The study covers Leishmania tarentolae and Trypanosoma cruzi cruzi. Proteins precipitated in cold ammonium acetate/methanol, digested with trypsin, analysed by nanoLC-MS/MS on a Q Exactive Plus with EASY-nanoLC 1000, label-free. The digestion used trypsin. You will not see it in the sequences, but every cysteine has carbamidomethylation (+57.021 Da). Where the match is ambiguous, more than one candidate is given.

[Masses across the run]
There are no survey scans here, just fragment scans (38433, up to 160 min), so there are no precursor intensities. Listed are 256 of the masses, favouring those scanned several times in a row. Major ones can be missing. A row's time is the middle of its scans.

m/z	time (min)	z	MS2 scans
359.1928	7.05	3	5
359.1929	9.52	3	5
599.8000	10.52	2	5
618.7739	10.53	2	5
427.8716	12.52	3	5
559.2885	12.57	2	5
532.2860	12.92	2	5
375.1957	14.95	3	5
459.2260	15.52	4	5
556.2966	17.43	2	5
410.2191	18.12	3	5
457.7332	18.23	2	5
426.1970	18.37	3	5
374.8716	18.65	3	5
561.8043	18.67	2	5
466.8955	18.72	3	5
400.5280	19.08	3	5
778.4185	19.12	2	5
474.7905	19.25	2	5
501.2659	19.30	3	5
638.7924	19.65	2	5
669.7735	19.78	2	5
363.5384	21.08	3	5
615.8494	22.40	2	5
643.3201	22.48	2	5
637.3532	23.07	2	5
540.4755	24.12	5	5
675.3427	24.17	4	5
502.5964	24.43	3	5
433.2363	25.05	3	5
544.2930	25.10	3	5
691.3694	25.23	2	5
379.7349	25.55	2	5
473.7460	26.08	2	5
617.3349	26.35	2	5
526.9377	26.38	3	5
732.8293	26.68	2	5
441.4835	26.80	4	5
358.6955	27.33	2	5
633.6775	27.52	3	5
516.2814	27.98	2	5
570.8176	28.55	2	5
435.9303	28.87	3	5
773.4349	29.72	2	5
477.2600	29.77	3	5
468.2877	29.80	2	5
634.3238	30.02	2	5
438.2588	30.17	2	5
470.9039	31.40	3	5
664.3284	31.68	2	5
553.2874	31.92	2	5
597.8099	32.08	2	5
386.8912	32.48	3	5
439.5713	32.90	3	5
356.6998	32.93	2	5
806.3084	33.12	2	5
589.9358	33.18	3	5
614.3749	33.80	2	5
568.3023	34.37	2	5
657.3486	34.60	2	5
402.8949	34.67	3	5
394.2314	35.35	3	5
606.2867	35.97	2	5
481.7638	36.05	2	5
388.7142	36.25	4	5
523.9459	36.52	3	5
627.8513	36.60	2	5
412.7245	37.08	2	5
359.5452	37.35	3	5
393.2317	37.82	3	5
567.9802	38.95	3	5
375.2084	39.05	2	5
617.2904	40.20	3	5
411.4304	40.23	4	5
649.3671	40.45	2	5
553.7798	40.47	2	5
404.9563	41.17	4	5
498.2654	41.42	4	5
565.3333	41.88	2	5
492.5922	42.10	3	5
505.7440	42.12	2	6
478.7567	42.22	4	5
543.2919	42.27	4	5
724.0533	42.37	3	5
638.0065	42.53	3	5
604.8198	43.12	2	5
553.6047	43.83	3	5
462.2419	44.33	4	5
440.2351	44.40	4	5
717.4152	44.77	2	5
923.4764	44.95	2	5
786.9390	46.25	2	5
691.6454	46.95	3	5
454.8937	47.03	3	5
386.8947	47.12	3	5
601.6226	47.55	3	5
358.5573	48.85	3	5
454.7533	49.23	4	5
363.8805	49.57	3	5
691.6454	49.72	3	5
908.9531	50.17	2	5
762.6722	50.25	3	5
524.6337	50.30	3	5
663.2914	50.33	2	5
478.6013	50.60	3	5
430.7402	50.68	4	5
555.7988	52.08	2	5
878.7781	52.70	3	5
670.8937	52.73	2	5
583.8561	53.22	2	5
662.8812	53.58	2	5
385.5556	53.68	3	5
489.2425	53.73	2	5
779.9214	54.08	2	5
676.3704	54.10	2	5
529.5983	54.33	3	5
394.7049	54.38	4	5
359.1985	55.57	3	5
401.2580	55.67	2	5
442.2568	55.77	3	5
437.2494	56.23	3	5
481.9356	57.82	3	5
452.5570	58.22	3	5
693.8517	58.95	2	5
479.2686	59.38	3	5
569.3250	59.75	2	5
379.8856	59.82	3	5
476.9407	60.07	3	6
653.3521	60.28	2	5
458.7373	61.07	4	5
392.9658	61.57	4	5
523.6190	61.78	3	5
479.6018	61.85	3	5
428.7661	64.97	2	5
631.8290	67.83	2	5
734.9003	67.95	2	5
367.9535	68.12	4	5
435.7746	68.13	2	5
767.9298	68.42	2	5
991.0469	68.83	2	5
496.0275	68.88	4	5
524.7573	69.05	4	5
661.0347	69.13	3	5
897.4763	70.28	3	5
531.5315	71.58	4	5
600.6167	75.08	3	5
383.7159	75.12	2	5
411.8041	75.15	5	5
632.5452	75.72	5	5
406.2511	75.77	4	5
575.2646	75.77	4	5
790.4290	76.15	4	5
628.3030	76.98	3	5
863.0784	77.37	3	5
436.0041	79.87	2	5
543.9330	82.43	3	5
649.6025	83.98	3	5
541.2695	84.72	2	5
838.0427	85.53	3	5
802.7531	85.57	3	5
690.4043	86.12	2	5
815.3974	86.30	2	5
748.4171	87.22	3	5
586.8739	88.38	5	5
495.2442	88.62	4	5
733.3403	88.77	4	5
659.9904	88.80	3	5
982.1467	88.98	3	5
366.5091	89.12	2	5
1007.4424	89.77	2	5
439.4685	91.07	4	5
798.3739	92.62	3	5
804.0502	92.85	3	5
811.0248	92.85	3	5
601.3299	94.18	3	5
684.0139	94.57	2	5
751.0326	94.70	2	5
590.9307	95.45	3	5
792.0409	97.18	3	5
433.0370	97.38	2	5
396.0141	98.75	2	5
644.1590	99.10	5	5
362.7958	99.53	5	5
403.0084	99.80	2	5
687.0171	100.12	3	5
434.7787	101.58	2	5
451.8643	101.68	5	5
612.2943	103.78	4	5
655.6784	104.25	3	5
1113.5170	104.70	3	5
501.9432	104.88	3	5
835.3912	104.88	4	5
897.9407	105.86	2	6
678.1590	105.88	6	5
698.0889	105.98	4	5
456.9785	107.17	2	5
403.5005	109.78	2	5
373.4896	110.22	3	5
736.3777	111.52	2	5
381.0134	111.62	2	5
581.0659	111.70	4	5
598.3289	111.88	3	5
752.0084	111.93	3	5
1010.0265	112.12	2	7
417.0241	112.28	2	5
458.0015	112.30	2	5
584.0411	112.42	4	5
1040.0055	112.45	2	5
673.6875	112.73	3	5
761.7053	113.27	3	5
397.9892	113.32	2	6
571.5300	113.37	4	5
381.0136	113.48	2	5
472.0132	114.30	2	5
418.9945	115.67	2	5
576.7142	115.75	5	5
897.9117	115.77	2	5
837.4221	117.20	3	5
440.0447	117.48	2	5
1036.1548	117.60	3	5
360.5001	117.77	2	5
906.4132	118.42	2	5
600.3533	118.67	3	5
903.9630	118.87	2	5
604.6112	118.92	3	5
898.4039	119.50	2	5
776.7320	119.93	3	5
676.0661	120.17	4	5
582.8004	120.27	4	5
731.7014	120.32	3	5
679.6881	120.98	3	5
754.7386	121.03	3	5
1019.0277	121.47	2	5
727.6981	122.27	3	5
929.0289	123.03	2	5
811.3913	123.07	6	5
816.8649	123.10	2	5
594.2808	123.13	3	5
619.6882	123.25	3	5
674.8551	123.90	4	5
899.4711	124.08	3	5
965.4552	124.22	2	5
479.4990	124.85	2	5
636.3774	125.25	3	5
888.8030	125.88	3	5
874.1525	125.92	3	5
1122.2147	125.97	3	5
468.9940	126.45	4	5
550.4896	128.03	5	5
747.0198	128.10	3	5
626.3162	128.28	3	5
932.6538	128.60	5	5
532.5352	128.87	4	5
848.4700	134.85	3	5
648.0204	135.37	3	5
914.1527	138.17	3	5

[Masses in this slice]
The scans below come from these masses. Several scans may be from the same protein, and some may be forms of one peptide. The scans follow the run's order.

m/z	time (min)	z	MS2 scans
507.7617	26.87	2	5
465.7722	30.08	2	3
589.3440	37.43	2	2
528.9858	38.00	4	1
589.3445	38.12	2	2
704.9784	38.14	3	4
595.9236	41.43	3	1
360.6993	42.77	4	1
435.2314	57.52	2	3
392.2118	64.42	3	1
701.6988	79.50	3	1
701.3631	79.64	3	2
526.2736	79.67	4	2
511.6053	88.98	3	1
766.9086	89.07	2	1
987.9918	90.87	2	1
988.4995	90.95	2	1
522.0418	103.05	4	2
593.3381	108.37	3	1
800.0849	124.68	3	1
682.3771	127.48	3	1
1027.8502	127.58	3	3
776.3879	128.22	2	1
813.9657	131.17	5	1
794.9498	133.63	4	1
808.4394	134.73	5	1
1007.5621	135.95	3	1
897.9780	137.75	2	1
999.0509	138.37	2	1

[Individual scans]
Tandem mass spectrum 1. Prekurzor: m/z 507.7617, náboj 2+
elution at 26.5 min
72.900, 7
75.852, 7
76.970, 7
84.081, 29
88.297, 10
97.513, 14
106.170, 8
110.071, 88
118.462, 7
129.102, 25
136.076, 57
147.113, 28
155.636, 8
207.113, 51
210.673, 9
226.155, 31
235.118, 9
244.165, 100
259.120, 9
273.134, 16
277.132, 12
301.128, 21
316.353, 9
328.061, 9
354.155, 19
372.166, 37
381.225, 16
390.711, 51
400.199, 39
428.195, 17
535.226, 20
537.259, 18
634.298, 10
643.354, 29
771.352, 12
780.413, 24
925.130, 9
Candidates:
1. AYHYVHPK [0.99]
Peak labels:
- 244.165: y_2+
- 110.071: Imm-H
- 136.076: Imm-Y
- 390.711: y_6++
- 207.113: a_2+
- 400.199: internal HYV
- 372.166: b_3+
- 226.155: y_2-H2O+
- 84.081: Imm-K-NH3
- 643.354: y_5+
- 147.113: y_1+
- 129.102: y_1-H2O+
- 780.413: y_6+
- 301.128: internal YH
- 535.226: b_4+
- 354.155: b_3-H2O+
- 537.259: internal HYVH
- 273.134: internal YH-CO
- 381.225: y_3+
- 771.352: b_6+
- 634.298: b_5+
- 235.118: internal HP

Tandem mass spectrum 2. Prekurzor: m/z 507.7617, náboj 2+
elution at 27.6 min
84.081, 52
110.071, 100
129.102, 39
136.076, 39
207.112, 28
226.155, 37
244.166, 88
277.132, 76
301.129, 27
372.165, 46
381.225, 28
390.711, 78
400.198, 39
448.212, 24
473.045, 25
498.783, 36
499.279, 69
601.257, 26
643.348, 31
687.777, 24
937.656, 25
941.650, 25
The same precursor as scan 1. Recurring here: that scan's b_3+, y_2+, y_3+ and y_6++.
Candidates:
1. AYHYVHPK [0.99]
Peak labels:
- 110.071: Imm-H
- 244.166: y_2+
- 390.711: y_6++
- 84.081: Imm-K-NH3
- 372.165: b_3+
- 400.198: internal HYV
- 129.102: y_1-H2O+
- 136.076: Imm-Y
- 226.155: y_2-H2O+
- 381.225: y_3+
- 207.112: a_2+
- 301.129: internal YH

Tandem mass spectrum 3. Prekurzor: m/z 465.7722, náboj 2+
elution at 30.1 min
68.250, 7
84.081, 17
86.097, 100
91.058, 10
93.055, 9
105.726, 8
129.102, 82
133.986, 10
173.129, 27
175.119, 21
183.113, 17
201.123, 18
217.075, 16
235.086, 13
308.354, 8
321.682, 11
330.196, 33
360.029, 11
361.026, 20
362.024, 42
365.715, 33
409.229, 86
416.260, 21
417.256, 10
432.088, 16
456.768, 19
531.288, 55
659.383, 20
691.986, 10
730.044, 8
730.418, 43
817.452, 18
Candidates:
1. LSAKDQLR [0.99]
Peak labels:
- 86.097: Imm-L/I
- 409.229: y_7++
- 531.288: y_4+
- 730.418: y_6+
- 330.196: y_5++
- 365.715: y_6++
- 173.129: a_2+
- 416.260: y_3+
- 175.119: y_1+
- 659.383: y_5+
- 456.768: prec-H2O++
- 201.123: b_2+
- 817.452: y_7+
- 183.113: b_2-H2O+
- 84.081: Imm-K-NH3
- 321.682: y_5-NH3++

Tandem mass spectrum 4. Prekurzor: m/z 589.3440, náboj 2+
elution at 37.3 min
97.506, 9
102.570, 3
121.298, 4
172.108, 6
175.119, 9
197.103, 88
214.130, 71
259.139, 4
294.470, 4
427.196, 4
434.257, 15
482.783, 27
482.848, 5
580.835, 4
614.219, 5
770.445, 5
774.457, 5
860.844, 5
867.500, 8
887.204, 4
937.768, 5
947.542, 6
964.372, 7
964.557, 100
Candidates:
1. GRSVLQKFSR [0.30]
2. anything else [0.70]
Peak labels:
- 964.557: y_8+
- 197.103: b_2-NH3+
- 214.130: b_2+
- 482.783: y_8++
- 175.119: y_1+
- 947.542: y_8-NH3+
- 580.835: prec-NH3++

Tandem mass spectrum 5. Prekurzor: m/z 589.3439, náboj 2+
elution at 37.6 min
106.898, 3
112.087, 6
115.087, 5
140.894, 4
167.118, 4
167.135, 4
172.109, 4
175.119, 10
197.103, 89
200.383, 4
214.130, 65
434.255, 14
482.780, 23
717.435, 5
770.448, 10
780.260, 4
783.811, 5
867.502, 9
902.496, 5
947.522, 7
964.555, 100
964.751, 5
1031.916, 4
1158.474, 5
Candidates:
1. GRSVLQKFSR [0.35]
2. anything else [0.65]
Peak labels:
- 964.555: y_8+
- 197.103: b_2-NH3+
- 214.130: b_2+
- 482.780: y_8++
- 175.119: y_1+
- 947.522: y_8-NH3+
- 112.087: Imm-R-NH3

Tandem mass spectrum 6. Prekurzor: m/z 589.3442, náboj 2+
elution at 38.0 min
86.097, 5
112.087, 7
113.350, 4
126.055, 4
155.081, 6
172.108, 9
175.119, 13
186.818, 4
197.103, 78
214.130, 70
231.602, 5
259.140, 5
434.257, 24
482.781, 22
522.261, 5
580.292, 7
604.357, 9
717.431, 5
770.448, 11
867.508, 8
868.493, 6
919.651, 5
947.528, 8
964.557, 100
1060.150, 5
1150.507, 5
Candidates:
1. GRSVLQKFSR [0.45]
2. anything else [0.55]
Peak labels:
- 964.557: y_8+
- 197.103: b_2-NH3+
- 214.130: b_2+
- 482.781: y_8++
- 175.119: y_1+
- 947.528: y_8-NH3+
- 112.087: Imm-R-NH3
- 86.097: Imm-L/I

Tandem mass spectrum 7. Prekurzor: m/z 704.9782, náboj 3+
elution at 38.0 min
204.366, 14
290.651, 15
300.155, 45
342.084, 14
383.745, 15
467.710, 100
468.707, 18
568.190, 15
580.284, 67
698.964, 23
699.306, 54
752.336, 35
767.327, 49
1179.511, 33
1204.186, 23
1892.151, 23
Candidates:
1. GGGRRDYGDQGNQGDYGGQR [0.60]
2. anything else [0.40]
Peak labels:
- 467.710: b_9++
- 580.284: y_5+
- 699.306: prec-NH3+++
- 767.327: b_15++
- 300.155: b_6++
- 752.336: y_7+
- 1179.511: y_11+
- 290.651: y_5++

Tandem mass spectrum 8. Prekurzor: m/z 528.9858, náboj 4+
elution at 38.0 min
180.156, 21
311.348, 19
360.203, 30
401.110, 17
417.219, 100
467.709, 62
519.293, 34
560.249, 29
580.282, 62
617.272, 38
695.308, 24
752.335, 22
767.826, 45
Candidates:
1. GGGRRDYGDQGNQGDYGGQR [0.90]
Peak labels:
- 417.219: y_4+
- 467.709: b_9++
- 580.282: y_5+
- 617.272: b_12++
- 360.203: y_3+
- 560.249: b_11++
- 695.308: y_6+
- 752.335: y_7+

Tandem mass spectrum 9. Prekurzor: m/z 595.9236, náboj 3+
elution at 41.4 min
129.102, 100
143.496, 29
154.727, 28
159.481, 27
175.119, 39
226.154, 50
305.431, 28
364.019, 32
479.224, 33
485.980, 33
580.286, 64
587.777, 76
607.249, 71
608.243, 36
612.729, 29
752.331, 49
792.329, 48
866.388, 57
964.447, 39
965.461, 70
Candidates:
1. RDYGDQGNQGDYGGQR [0.90]
Peak labels:
- 607.249: b_5+
- 580.286: y_5+
- 752.331: y_7+
- 792.329: b_7+
- 175.119: y_1+

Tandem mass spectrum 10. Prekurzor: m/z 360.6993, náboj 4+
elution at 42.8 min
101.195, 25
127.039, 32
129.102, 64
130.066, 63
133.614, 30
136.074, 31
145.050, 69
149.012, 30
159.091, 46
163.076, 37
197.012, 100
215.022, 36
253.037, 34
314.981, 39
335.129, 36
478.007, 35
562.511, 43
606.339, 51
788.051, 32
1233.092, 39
Candidates: not identified

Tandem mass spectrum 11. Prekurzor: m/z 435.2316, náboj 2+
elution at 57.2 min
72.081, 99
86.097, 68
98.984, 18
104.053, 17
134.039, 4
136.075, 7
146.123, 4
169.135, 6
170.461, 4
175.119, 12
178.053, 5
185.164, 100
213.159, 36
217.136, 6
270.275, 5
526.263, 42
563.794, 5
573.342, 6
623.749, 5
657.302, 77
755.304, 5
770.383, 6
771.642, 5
Candidates:
1. VLMSTYR [0.95]
Peak labels:
- 185.164: a_2+
- 72.081: Imm-V
- 657.302: y_5+
- 86.097: Imm-L/I
- 526.263: y_4+
- 213.159: b_2+
- 104.053: Imm-M
- 175.119: y_1+
- 136.075: Imm-Y
- 770.383: y_6+

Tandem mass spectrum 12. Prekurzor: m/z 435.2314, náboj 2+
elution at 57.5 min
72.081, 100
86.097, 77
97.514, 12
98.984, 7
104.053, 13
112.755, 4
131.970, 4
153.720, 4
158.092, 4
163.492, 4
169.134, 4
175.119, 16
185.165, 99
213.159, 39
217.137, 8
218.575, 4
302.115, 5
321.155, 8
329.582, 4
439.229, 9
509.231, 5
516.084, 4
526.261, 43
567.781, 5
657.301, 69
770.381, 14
The same precursor as scan 11 and at about the same time. Shared peaks include scan 11's b_2+, y_1+, y_4+, y_5+ and y_6+.
Candidates:
1. VLMSTYR [0.99]
Peak labels:
- 72.081: Imm-V
- 185.165: a_2+
- 86.097: Imm-L/I
- 657.301: y_5+
- 526.261: y_4+
- 213.159: b_2+
- 175.119: y_1+
- 770.381: y_6+
- 104.053: Imm-M
- 439.229: y_3+
- 321.155: y_2-NH3+
- 509.231: y_4-NH3+
- 158.092: y_1-NH3+

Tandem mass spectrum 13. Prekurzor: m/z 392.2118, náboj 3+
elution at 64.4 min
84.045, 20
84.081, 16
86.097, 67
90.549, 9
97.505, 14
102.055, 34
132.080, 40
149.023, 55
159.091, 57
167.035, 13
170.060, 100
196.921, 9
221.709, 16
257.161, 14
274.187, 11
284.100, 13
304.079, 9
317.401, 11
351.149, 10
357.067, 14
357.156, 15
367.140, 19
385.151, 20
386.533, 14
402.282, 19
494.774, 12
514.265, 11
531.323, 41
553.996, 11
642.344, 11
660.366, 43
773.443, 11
Candidates:
1. WGGTLEEVRK [0.99]
Peak labels:
- 86.097: Imm-L/I
- 159.091: Imm-W
- 660.366: y_5+
- 531.323: y_4+
- 102.055: Imm-E
- 84.045: Imm-E-H2O
- 402.282: y_3+
- 84.081: Imm-K-NH3
- 257.161: y_4-H2O++
- 386.533: prec-NH3+++
- 494.774: y_9++
- 773.443: y_6+

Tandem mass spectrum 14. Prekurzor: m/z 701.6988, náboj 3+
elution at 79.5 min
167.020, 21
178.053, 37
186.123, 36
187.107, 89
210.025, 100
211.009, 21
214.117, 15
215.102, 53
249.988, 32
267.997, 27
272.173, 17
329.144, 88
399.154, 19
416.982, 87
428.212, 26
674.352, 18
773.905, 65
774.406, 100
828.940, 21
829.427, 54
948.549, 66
Candidates:
1. DVNVQPEGDSLPGKDLYKK picked at isotope +1 [0.90]
Peak labels:
- 774.406: y_14++ isotope
- 187.107: a_2+
- 329.144: b_3+
- 948.549: y_8+
- 773.905: y_14++
- 829.427: y_15-NH3++
- 215.102: b_2+
- 186.123: internal GK
- 428.212: b_4+
- 674.352: internal PGKDLY
- 214.117: internal VN

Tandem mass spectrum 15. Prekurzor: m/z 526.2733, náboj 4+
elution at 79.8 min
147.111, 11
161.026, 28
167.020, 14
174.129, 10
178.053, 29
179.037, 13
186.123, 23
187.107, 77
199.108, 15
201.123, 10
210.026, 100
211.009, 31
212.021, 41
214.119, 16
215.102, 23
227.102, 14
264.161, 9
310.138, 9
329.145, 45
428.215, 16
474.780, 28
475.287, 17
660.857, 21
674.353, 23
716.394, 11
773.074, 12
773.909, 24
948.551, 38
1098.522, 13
Candidates:
1. DVNVQPEGDSLPGKDLYKK [0.90]
Peak labels:
- 187.107: a_2+
- 329.145: b_3+
- 948.551: y_8+
- 474.780: y_8++
- 773.909: y_14++
- 215.102: b_2+
- 674.353: internal PGKDLY
- 660.857: y_12++
- 428.215: b_4+
- 147.111: y_1+

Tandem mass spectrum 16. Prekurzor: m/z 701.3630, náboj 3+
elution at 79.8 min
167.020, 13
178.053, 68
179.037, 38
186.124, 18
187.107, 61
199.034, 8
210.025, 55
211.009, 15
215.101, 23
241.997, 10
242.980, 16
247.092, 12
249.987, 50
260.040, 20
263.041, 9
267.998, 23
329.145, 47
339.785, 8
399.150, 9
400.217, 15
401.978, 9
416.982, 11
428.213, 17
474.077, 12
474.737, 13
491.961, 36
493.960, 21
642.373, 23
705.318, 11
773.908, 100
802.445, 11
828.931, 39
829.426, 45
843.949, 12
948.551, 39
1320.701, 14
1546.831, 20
The same neutral mass as scan 15, at another charge and at about the same time. Shared peaks include scan 15's b_2+, b_3+, b_4+, y_8+ and y_14++.
Candidates:
1. DVNVQPEGDSLPGKDLYKK [0.90]
Peak labels:
- 773.908: y_14++
- 187.107: a_2+
- 329.145: b_3+
- 829.426: y_15-NH3++
- 948.551: y_8+
- 828.931: y_15-H2O++
- 215.101: b_2+
- 186.124: internal GK
- 428.213: b_4+
- 400.217: a_4+
- 1320.701: y_12+
- 399.150: internal PEGD

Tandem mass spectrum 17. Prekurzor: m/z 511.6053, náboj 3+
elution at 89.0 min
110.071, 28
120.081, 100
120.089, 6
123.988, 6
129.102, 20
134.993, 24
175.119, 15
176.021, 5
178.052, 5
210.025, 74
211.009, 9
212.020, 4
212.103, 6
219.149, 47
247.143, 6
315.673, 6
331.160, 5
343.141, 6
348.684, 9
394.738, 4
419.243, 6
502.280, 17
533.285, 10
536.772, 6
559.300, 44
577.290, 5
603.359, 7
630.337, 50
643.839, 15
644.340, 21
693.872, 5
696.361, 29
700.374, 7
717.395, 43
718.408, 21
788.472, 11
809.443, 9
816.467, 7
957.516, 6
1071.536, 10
Candidates:
1. FVSKDFLHGPVMR [0.99]
Peak labels:
- 120.081: Imm-F
- 219.149: a_2+
- 559.300: y_5+
- 696.361: y_6+
- 110.071: Imm-H
- 644.340: y_11++ isotope
- 502.280: y_4+
- 643.839: y_11++
- 175.119: y_1+
- 1071.536: y_9+
- 348.684: y_6++
- 809.443: y_7+
- 247.143: b_2+
- 331.160: internal SKD
- 577.290: b_5+
Looks chimeric with: VLRAYNVSPNMLR (3+), giving y_3+ 419.243, y_4+ 533.285, b_5+ 603.359, y_5+ 630.337, b_7+ 816.467

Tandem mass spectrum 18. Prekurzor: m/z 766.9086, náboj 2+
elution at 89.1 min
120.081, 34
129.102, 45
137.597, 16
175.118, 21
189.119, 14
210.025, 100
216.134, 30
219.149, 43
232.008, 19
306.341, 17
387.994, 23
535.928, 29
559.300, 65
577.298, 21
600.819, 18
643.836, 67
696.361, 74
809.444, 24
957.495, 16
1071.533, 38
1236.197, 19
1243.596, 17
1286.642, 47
The same neutral mass as scan 17, in a different charge state and at about the same time. Shared peaks include that scan's b_5+, y_1+, y_5+, y_6+, y_7+, y_9+ and y_11++.
Candidates:
1. FVSKDFLHGPVMR [0.99]
Peak labels:
- 696.361: y_6+
- 643.836: y_11++
- 559.300: y_5+
- 219.149: a_2+
- 1071.533: y_9+
- 120.081: Imm-F
- 216.134: internal SK
- 809.444: y_7+
- 175.118: y_1+
- 577.298: b_5+

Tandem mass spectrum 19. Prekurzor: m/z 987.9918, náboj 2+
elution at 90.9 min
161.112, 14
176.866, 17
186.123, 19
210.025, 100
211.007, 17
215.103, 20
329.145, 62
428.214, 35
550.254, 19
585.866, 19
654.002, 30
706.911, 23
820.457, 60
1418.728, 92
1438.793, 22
Candidates:
1. DVNVQPEGDSLPGKDLYK picked at isotope +1 [0.80]
2. DVNVQ[Deamidated]PEGDSLPGKDLYK [0.05]
A deamidated peptide is hard to tell from a heavier isotope of the unmodified one.
Peak labels, assuming the first:
- 1418.728: y_13+
- 329.145: b_3+
- 820.457: y_7+
- 428.214: b_4+
- 215.103: b_2+
- 186.123: internal GK

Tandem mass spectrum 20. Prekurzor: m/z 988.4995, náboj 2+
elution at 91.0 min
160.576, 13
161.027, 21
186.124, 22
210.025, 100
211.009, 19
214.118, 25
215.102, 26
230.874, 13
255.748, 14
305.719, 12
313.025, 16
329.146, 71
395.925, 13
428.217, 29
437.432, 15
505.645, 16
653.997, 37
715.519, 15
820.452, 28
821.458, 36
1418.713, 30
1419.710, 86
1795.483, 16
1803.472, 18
Candidates:
1. DVNVQPEGDSLPGKDLYK picked at isotope +2 [0.90]
Peak labels:
- 1419.710: y_13+ isotope
- 329.146: b_3+
- 821.458: y_7+ isotope
- 1418.713: y_13+
- 428.217: b_4+
- 820.452: y_7+
- 215.102: b_2+

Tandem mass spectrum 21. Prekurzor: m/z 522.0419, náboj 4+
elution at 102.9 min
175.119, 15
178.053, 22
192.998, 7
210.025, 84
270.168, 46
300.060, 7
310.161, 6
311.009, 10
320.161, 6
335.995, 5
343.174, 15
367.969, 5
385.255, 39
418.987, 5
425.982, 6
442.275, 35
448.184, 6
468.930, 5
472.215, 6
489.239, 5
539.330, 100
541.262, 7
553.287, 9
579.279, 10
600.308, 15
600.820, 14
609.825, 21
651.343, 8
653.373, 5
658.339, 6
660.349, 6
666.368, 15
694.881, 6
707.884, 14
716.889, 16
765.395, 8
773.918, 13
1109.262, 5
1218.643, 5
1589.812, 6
Candidates: not identified

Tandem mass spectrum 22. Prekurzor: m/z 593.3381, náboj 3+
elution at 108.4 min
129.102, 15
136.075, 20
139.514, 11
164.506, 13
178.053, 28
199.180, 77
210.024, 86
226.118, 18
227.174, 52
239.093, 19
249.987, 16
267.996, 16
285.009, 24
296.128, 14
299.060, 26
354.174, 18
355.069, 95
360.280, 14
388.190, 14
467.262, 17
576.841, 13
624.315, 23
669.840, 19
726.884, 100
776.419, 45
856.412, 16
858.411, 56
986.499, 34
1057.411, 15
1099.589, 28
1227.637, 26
Candidates:
1. IIVPQQLKAYGGTFSR [0.90]
Peak labels:
- 726.884: y_13++
- 199.180: a_2+
- 858.411: y_8+
- 227.174: b_2+
- 776.419: y_14++
- 986.499: y_9+
- 1099.589: y_10+
- 1227.637: y_11+
- 624.315: y_6+
- 136.075: Imm-Y
- 669.840: y_12-NH3++
- 354.174: internal PQQ
- 226.118: internal PQ
- 467.262: internal PQQL

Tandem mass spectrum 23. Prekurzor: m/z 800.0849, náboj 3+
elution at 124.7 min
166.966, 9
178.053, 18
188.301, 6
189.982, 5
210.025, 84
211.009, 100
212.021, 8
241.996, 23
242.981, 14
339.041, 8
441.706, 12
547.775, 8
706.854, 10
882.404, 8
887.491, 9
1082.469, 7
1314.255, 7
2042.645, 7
Candidates:
1. SIGERSDHLVGNFVLQSLSPSR [0.60]
2. anything else [0.40]
Peak labels:
- 441.706: b_8++
- 887.491: y_8+
- 882.404: b_8+

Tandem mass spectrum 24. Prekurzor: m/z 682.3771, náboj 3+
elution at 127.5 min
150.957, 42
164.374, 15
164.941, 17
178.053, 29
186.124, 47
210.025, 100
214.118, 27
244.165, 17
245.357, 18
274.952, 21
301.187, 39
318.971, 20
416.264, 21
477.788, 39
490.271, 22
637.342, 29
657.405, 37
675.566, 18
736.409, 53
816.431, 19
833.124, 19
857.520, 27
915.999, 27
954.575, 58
Candidates:
1. AAPHLFVPEEPSLQLIQR [0.90]
Peak labels:
- 954.575: y_8+
- 736.409: b_7+
- 477.788: y_8++
- 657.405: y_5+
- 637.342: b_6+
- 857.520: y_7+
- 490.271: b_5+
- 416.264: y_3+

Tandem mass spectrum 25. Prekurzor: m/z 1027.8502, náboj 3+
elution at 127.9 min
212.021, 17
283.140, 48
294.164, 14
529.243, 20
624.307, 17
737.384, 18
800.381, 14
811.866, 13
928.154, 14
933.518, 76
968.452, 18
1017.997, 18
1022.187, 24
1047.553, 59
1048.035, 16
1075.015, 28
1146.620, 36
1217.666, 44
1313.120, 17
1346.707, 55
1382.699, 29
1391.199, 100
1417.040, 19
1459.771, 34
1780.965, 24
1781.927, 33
Candidates: no peptide assigned

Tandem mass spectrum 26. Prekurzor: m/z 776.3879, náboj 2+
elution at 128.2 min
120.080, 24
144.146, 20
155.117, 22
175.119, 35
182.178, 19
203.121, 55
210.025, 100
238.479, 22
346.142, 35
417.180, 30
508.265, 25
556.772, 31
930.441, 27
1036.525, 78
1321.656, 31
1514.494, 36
Candidates:
1. VMDAVTEQAVWFR [0.90]
Peak labels:
- 1036.525: y_8+
- 203.121: a_2+
- 175.119: y_1+
- 346.142: b_3+
- 1321.656: y_11+
- 417.180: b_4+
- 508.265: y_3+
- 120.080: Imm-F

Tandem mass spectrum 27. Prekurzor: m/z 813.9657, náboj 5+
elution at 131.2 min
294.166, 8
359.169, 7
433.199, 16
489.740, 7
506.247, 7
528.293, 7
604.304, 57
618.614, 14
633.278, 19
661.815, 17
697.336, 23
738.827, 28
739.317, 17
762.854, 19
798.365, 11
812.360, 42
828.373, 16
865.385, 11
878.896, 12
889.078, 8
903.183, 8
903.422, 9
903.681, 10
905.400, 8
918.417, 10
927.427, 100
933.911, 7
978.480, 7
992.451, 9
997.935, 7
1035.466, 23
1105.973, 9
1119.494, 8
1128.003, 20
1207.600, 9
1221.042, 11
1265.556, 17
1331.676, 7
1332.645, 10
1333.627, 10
Candidates: none found

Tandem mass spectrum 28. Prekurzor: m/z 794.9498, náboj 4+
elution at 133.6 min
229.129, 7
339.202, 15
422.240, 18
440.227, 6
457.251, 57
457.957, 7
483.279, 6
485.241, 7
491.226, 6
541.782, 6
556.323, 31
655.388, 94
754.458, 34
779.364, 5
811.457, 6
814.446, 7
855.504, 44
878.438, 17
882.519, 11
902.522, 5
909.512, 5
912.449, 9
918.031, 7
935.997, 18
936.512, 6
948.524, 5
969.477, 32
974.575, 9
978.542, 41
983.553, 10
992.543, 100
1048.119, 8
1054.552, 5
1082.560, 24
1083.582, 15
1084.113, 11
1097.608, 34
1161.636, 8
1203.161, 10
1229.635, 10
Candidates:
1. RLNQAEAEGIFLAGRPFIPLQTVVVPQGR [0.99]
Peak labels:
- 992.543: b_18++
- 655.388: y_6+
- 457.251: y_4+
- 855.504: y_8+
- 1097.608: b_20++
- 754.458: y_7+
- 969.477: b_9+
- 556.323: y_5+
- 1082.560: b_10+
- 935.997: b_17++
- 339.202: internal PLQ
- 882.519: y_16++
- 983.553: y_9+
- 1203.161: b_22-H2O++
- 1229.635: b_11+
- 912.449: b_8+
- 974.575: y_18++
- 1048.119: y_19++
- 1161.636: b_21++
- 918.031: y_17++
- 229.129: y_4++
- 485.241: b_9++
- 541.782: b_10++
- 440.227: y_4-NH3+
- 483.279: y_9-H2O++
- 909.512: y_17-NH3++

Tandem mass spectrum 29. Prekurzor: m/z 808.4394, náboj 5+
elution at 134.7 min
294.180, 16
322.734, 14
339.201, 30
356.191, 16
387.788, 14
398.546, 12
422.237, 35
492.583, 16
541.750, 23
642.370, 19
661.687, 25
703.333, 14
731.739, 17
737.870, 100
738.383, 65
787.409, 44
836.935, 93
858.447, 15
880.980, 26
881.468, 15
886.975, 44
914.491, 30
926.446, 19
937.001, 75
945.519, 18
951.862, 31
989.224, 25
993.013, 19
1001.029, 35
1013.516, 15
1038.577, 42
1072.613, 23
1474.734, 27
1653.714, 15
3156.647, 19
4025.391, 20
Candidates:
1. LNQAEAEGIFLAGRPFIPLQTVVVPQGRVDEYHVFK [0.90]
Peak labels:
- 737.870: y_12++
- 836.935: y_14++
- 937.001: y_16++
- 787.409: y_13++
- 1001.029: y_17++
- 914.491: b_17++
- 339.201: internal PLQ
- 1474.734: y_12+
- 989.224: y_26+++
- 926.446: b_9+
- 356.191: b_3+
- 294.180: y_2+

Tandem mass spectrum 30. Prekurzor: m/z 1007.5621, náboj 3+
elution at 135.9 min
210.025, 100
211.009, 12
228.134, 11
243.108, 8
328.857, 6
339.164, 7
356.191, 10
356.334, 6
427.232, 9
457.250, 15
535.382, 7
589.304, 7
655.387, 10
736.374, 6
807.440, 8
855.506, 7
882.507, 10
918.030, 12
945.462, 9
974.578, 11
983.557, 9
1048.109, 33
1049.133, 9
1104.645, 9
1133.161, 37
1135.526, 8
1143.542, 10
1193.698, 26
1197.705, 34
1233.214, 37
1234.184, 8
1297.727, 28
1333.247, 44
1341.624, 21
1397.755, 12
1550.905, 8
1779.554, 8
Against scan 28, the neutral mass is about 156.11 Da lighter. The peaks in common include scan 28's y_4+, y_6+, y_8+, y_9+, y_16++, y_17++, y_18++ and y_19++.
Candidates:
1. LNQAEAEGIFLAGRPFIPLQTVVVPQGR [0.99]
Peak labels:
- 1333.247: y_25++
- 1233.214: y_23++
- 1133.161: y_21++
- 1197.705: y_22++
- 1048.109: y_19++
- 1297.727: y_24++
- 1193.698: y_11+
- 457.250: y_4+
- 918.030: y_17++
- 974.578: y_18++
- 228.134: b_2+
- 882.507: y_16++
- 356.191: b_3+
- 655.387: y_6+
- 427.232: b_4+
- 983.557: y_9+
- 1104.645: y_20++
- 1550.905: y_14+
- 243.108: internal NQ
- 855.506: y_8+
- 339.164: b_3-NH3+

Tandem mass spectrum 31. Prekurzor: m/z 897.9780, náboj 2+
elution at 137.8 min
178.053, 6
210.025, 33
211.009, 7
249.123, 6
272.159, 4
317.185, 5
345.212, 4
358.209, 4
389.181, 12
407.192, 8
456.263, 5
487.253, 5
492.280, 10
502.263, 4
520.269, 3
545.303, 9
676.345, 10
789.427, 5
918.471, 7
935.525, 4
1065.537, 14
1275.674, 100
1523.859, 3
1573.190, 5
Candidates:
1. FTTGIPLFEIMPVSSR [0.99]
Peak labels:
- 1275.674: y_11+
- 1065.537: y_9+
- 389.181: b_4-H2O+
- 676.345: y_6+
- 545.303: y_5+
- 407.192: b_4+
- 918.471: y_8+
- 249.123: b_2+
- 789.427: y_7+
- 487.253: internal PLFE
- 272.159: internal TGI
- 358.209: internal PLF
- 502.263: b_5-H2O+

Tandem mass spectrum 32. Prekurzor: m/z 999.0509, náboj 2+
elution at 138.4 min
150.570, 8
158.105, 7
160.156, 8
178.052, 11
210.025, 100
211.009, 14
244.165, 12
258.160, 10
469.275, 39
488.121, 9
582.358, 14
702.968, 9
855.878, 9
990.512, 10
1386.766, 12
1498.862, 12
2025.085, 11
Candidates:
1. ALQDALESDVIFILPQPK [0.60]
2. anything else [0.40]
Peak labels:
- 469.275: y_4+
- 582.358: y_5+
- 244.165: y_2+
- 1498.862: y_13+

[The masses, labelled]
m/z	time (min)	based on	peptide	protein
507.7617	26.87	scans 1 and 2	AYHYVHPK	Putative 50S ribosomal protein L16 (A0A2V2X0U1)
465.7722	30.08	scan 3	LSAKDQLR	Uncharacterized protein (A0A2V2WWY4)
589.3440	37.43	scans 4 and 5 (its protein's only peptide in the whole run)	GRSVLQKFSR (only a guess)	Uncharacterized protein (A0A2V2VG80), if the peptide is right (rests on one peptide)
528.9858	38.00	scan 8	GGGRRDYGDQGNQGDYGGQR	Putative mitochondrial oligo U binding protein TBRGG1 (A0A2V2WIW4)
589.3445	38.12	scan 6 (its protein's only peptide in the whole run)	GRSVLQKFSR (only a guess)	Uncharacterized protein (A0A2V2VG80), if the peptide is right (rests on one peptide)
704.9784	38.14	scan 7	GGGRRDYGDQGNQGDYGGQR (uncertain)	Putative mitochondrial oligo U binding protein TBRGG1 (A0A2V2WIW4), if the peptide is right
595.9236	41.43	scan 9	RDYGDQGNQGDYGGQR	Putative mitochondrial oligo U binding protein TBRGG1 (A0A2V2WIW4)
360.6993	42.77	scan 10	not assigned	-
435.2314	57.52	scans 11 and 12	VLMSTYR	Uncharacterized protein (A0A2V2WWY4)
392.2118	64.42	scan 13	WGGTLEEVRK	Uncharacterized protein (A0A2V2WWY4)
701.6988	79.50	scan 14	DVNVQPEGDSLPGKDLYKK picked at isotope +1	Uncharacterized protein (A0A2V2WWY4)
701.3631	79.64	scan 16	DVNVQPEGDSLPGKDLYKK	Uncharacterized protein (A0A2V2WWY4)
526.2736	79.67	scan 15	DVNVQPEGDSLPGKDLYKK	Uncharacterized protein (A0A2V2WWY4)
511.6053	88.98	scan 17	FVSKDFLHGPVMR	Uncharacterized protein (A0A2V2WWY4)
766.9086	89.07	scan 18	FVSKDFLHGPVMR	Uncharacterized protein (A0A2V2WWY4)
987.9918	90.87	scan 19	DVNVQPEGDSLPGKDLYK picked at isotope +1 (uncertain)	Uncharacterized protein (A0A2V2WWY4)
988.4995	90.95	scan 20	DVNVQPEGDSLPGKDLYK picked at isotope +2	Uncharacterized protein (A0A2V2WWY4)
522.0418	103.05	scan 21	not assigned	-
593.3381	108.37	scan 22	IIVPQQLKAYGGTFSR	Putative ATP-dependent DEAD/H RNA helicase (A0A2V2XAL4)
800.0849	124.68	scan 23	SIGERSDHLVGNFVLQSLSPSR (uncertain)	Putative ATP-dependent DEAD/H RNA helicase (A0A2V2XAL4), if the peptide is right
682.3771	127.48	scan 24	AAPHLFVPEEPSLQLIQR	Putative mitochondrial oligo U binding protein TBRGG1 (A0A2V2WIW4)
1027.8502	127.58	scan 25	not assigned	-
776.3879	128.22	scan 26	VMDAVTEQAVWFR	Putative ATP-dependent DEAD/H RNA helicase (A0A2V2XAL4)
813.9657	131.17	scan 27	not assigned	-
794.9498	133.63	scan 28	RLNQAEAEGIFLAGRPFIPLQTVVVPQGR	Putative 50S ribosomal protein L16 (A0A2V2X0U1)
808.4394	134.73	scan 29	LNQAEAEGIFLAGRPFIPLQTVVVPQGRVDEYHVFK	Putative 50S ribosomal protein L16 (A0A2V2X0U1)
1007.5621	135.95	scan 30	LNQAEAEGIFLAGRPFIPLQTVVVPQGR	Putative 50S ribosomal protein L16 (A0A2V2X0U1)
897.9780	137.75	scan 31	FTTGIPLFEIMPVSSR	Putative 50S ribosomal protein L16 (A0A2V2X0U1)
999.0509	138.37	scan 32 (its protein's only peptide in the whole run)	ALQDALESDVIFILPQPK (uncertain)	Uncharacterized protein (A0A7J6XZ46), if the peptide is right (rests on one peptide)

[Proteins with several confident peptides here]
- Scans 1, 2, 28, 29, 30 and 31: 5 peptides of Putative 50S ribosomal protein L16 (C3747_101g14, A0A2V2X0U1, Trypanosoma cruzi). These scans cover residues 12-19 and 114-166 of its 166 residues.
- Scans 3, 11, 12, 13, 14, 15, 16, 17, 18, 19 and 20: 6 peptides of Uncharacterized protein (C3747_45g1275c, A0A2V2WWY4, Trypanosoma cruzi). These scans cover residues 2-8, 12-24, 84-101 and 119-137 of its 144 residues.
- Scans 8, 9 and 24: 3 peptides of Putative mitochondrial oligo U binding protein TBRGG1 (C3747_89g134, A0A2V2WIW4, Trypanosoma cruzi). These scans cover residues 138-157 and 514-531 of its 809 residues. Scan 7 may belong here too.
- Scans 22 and 26: 2 peptides of Putative ATP-dependent DEAD/H RNA helicase (C3747_16g233, A0A2V2XAL4, Trypanosoma cruzi). These scans cover residues 44-59 and 700-712 of its 769 residues. Scan 23 may belong here too.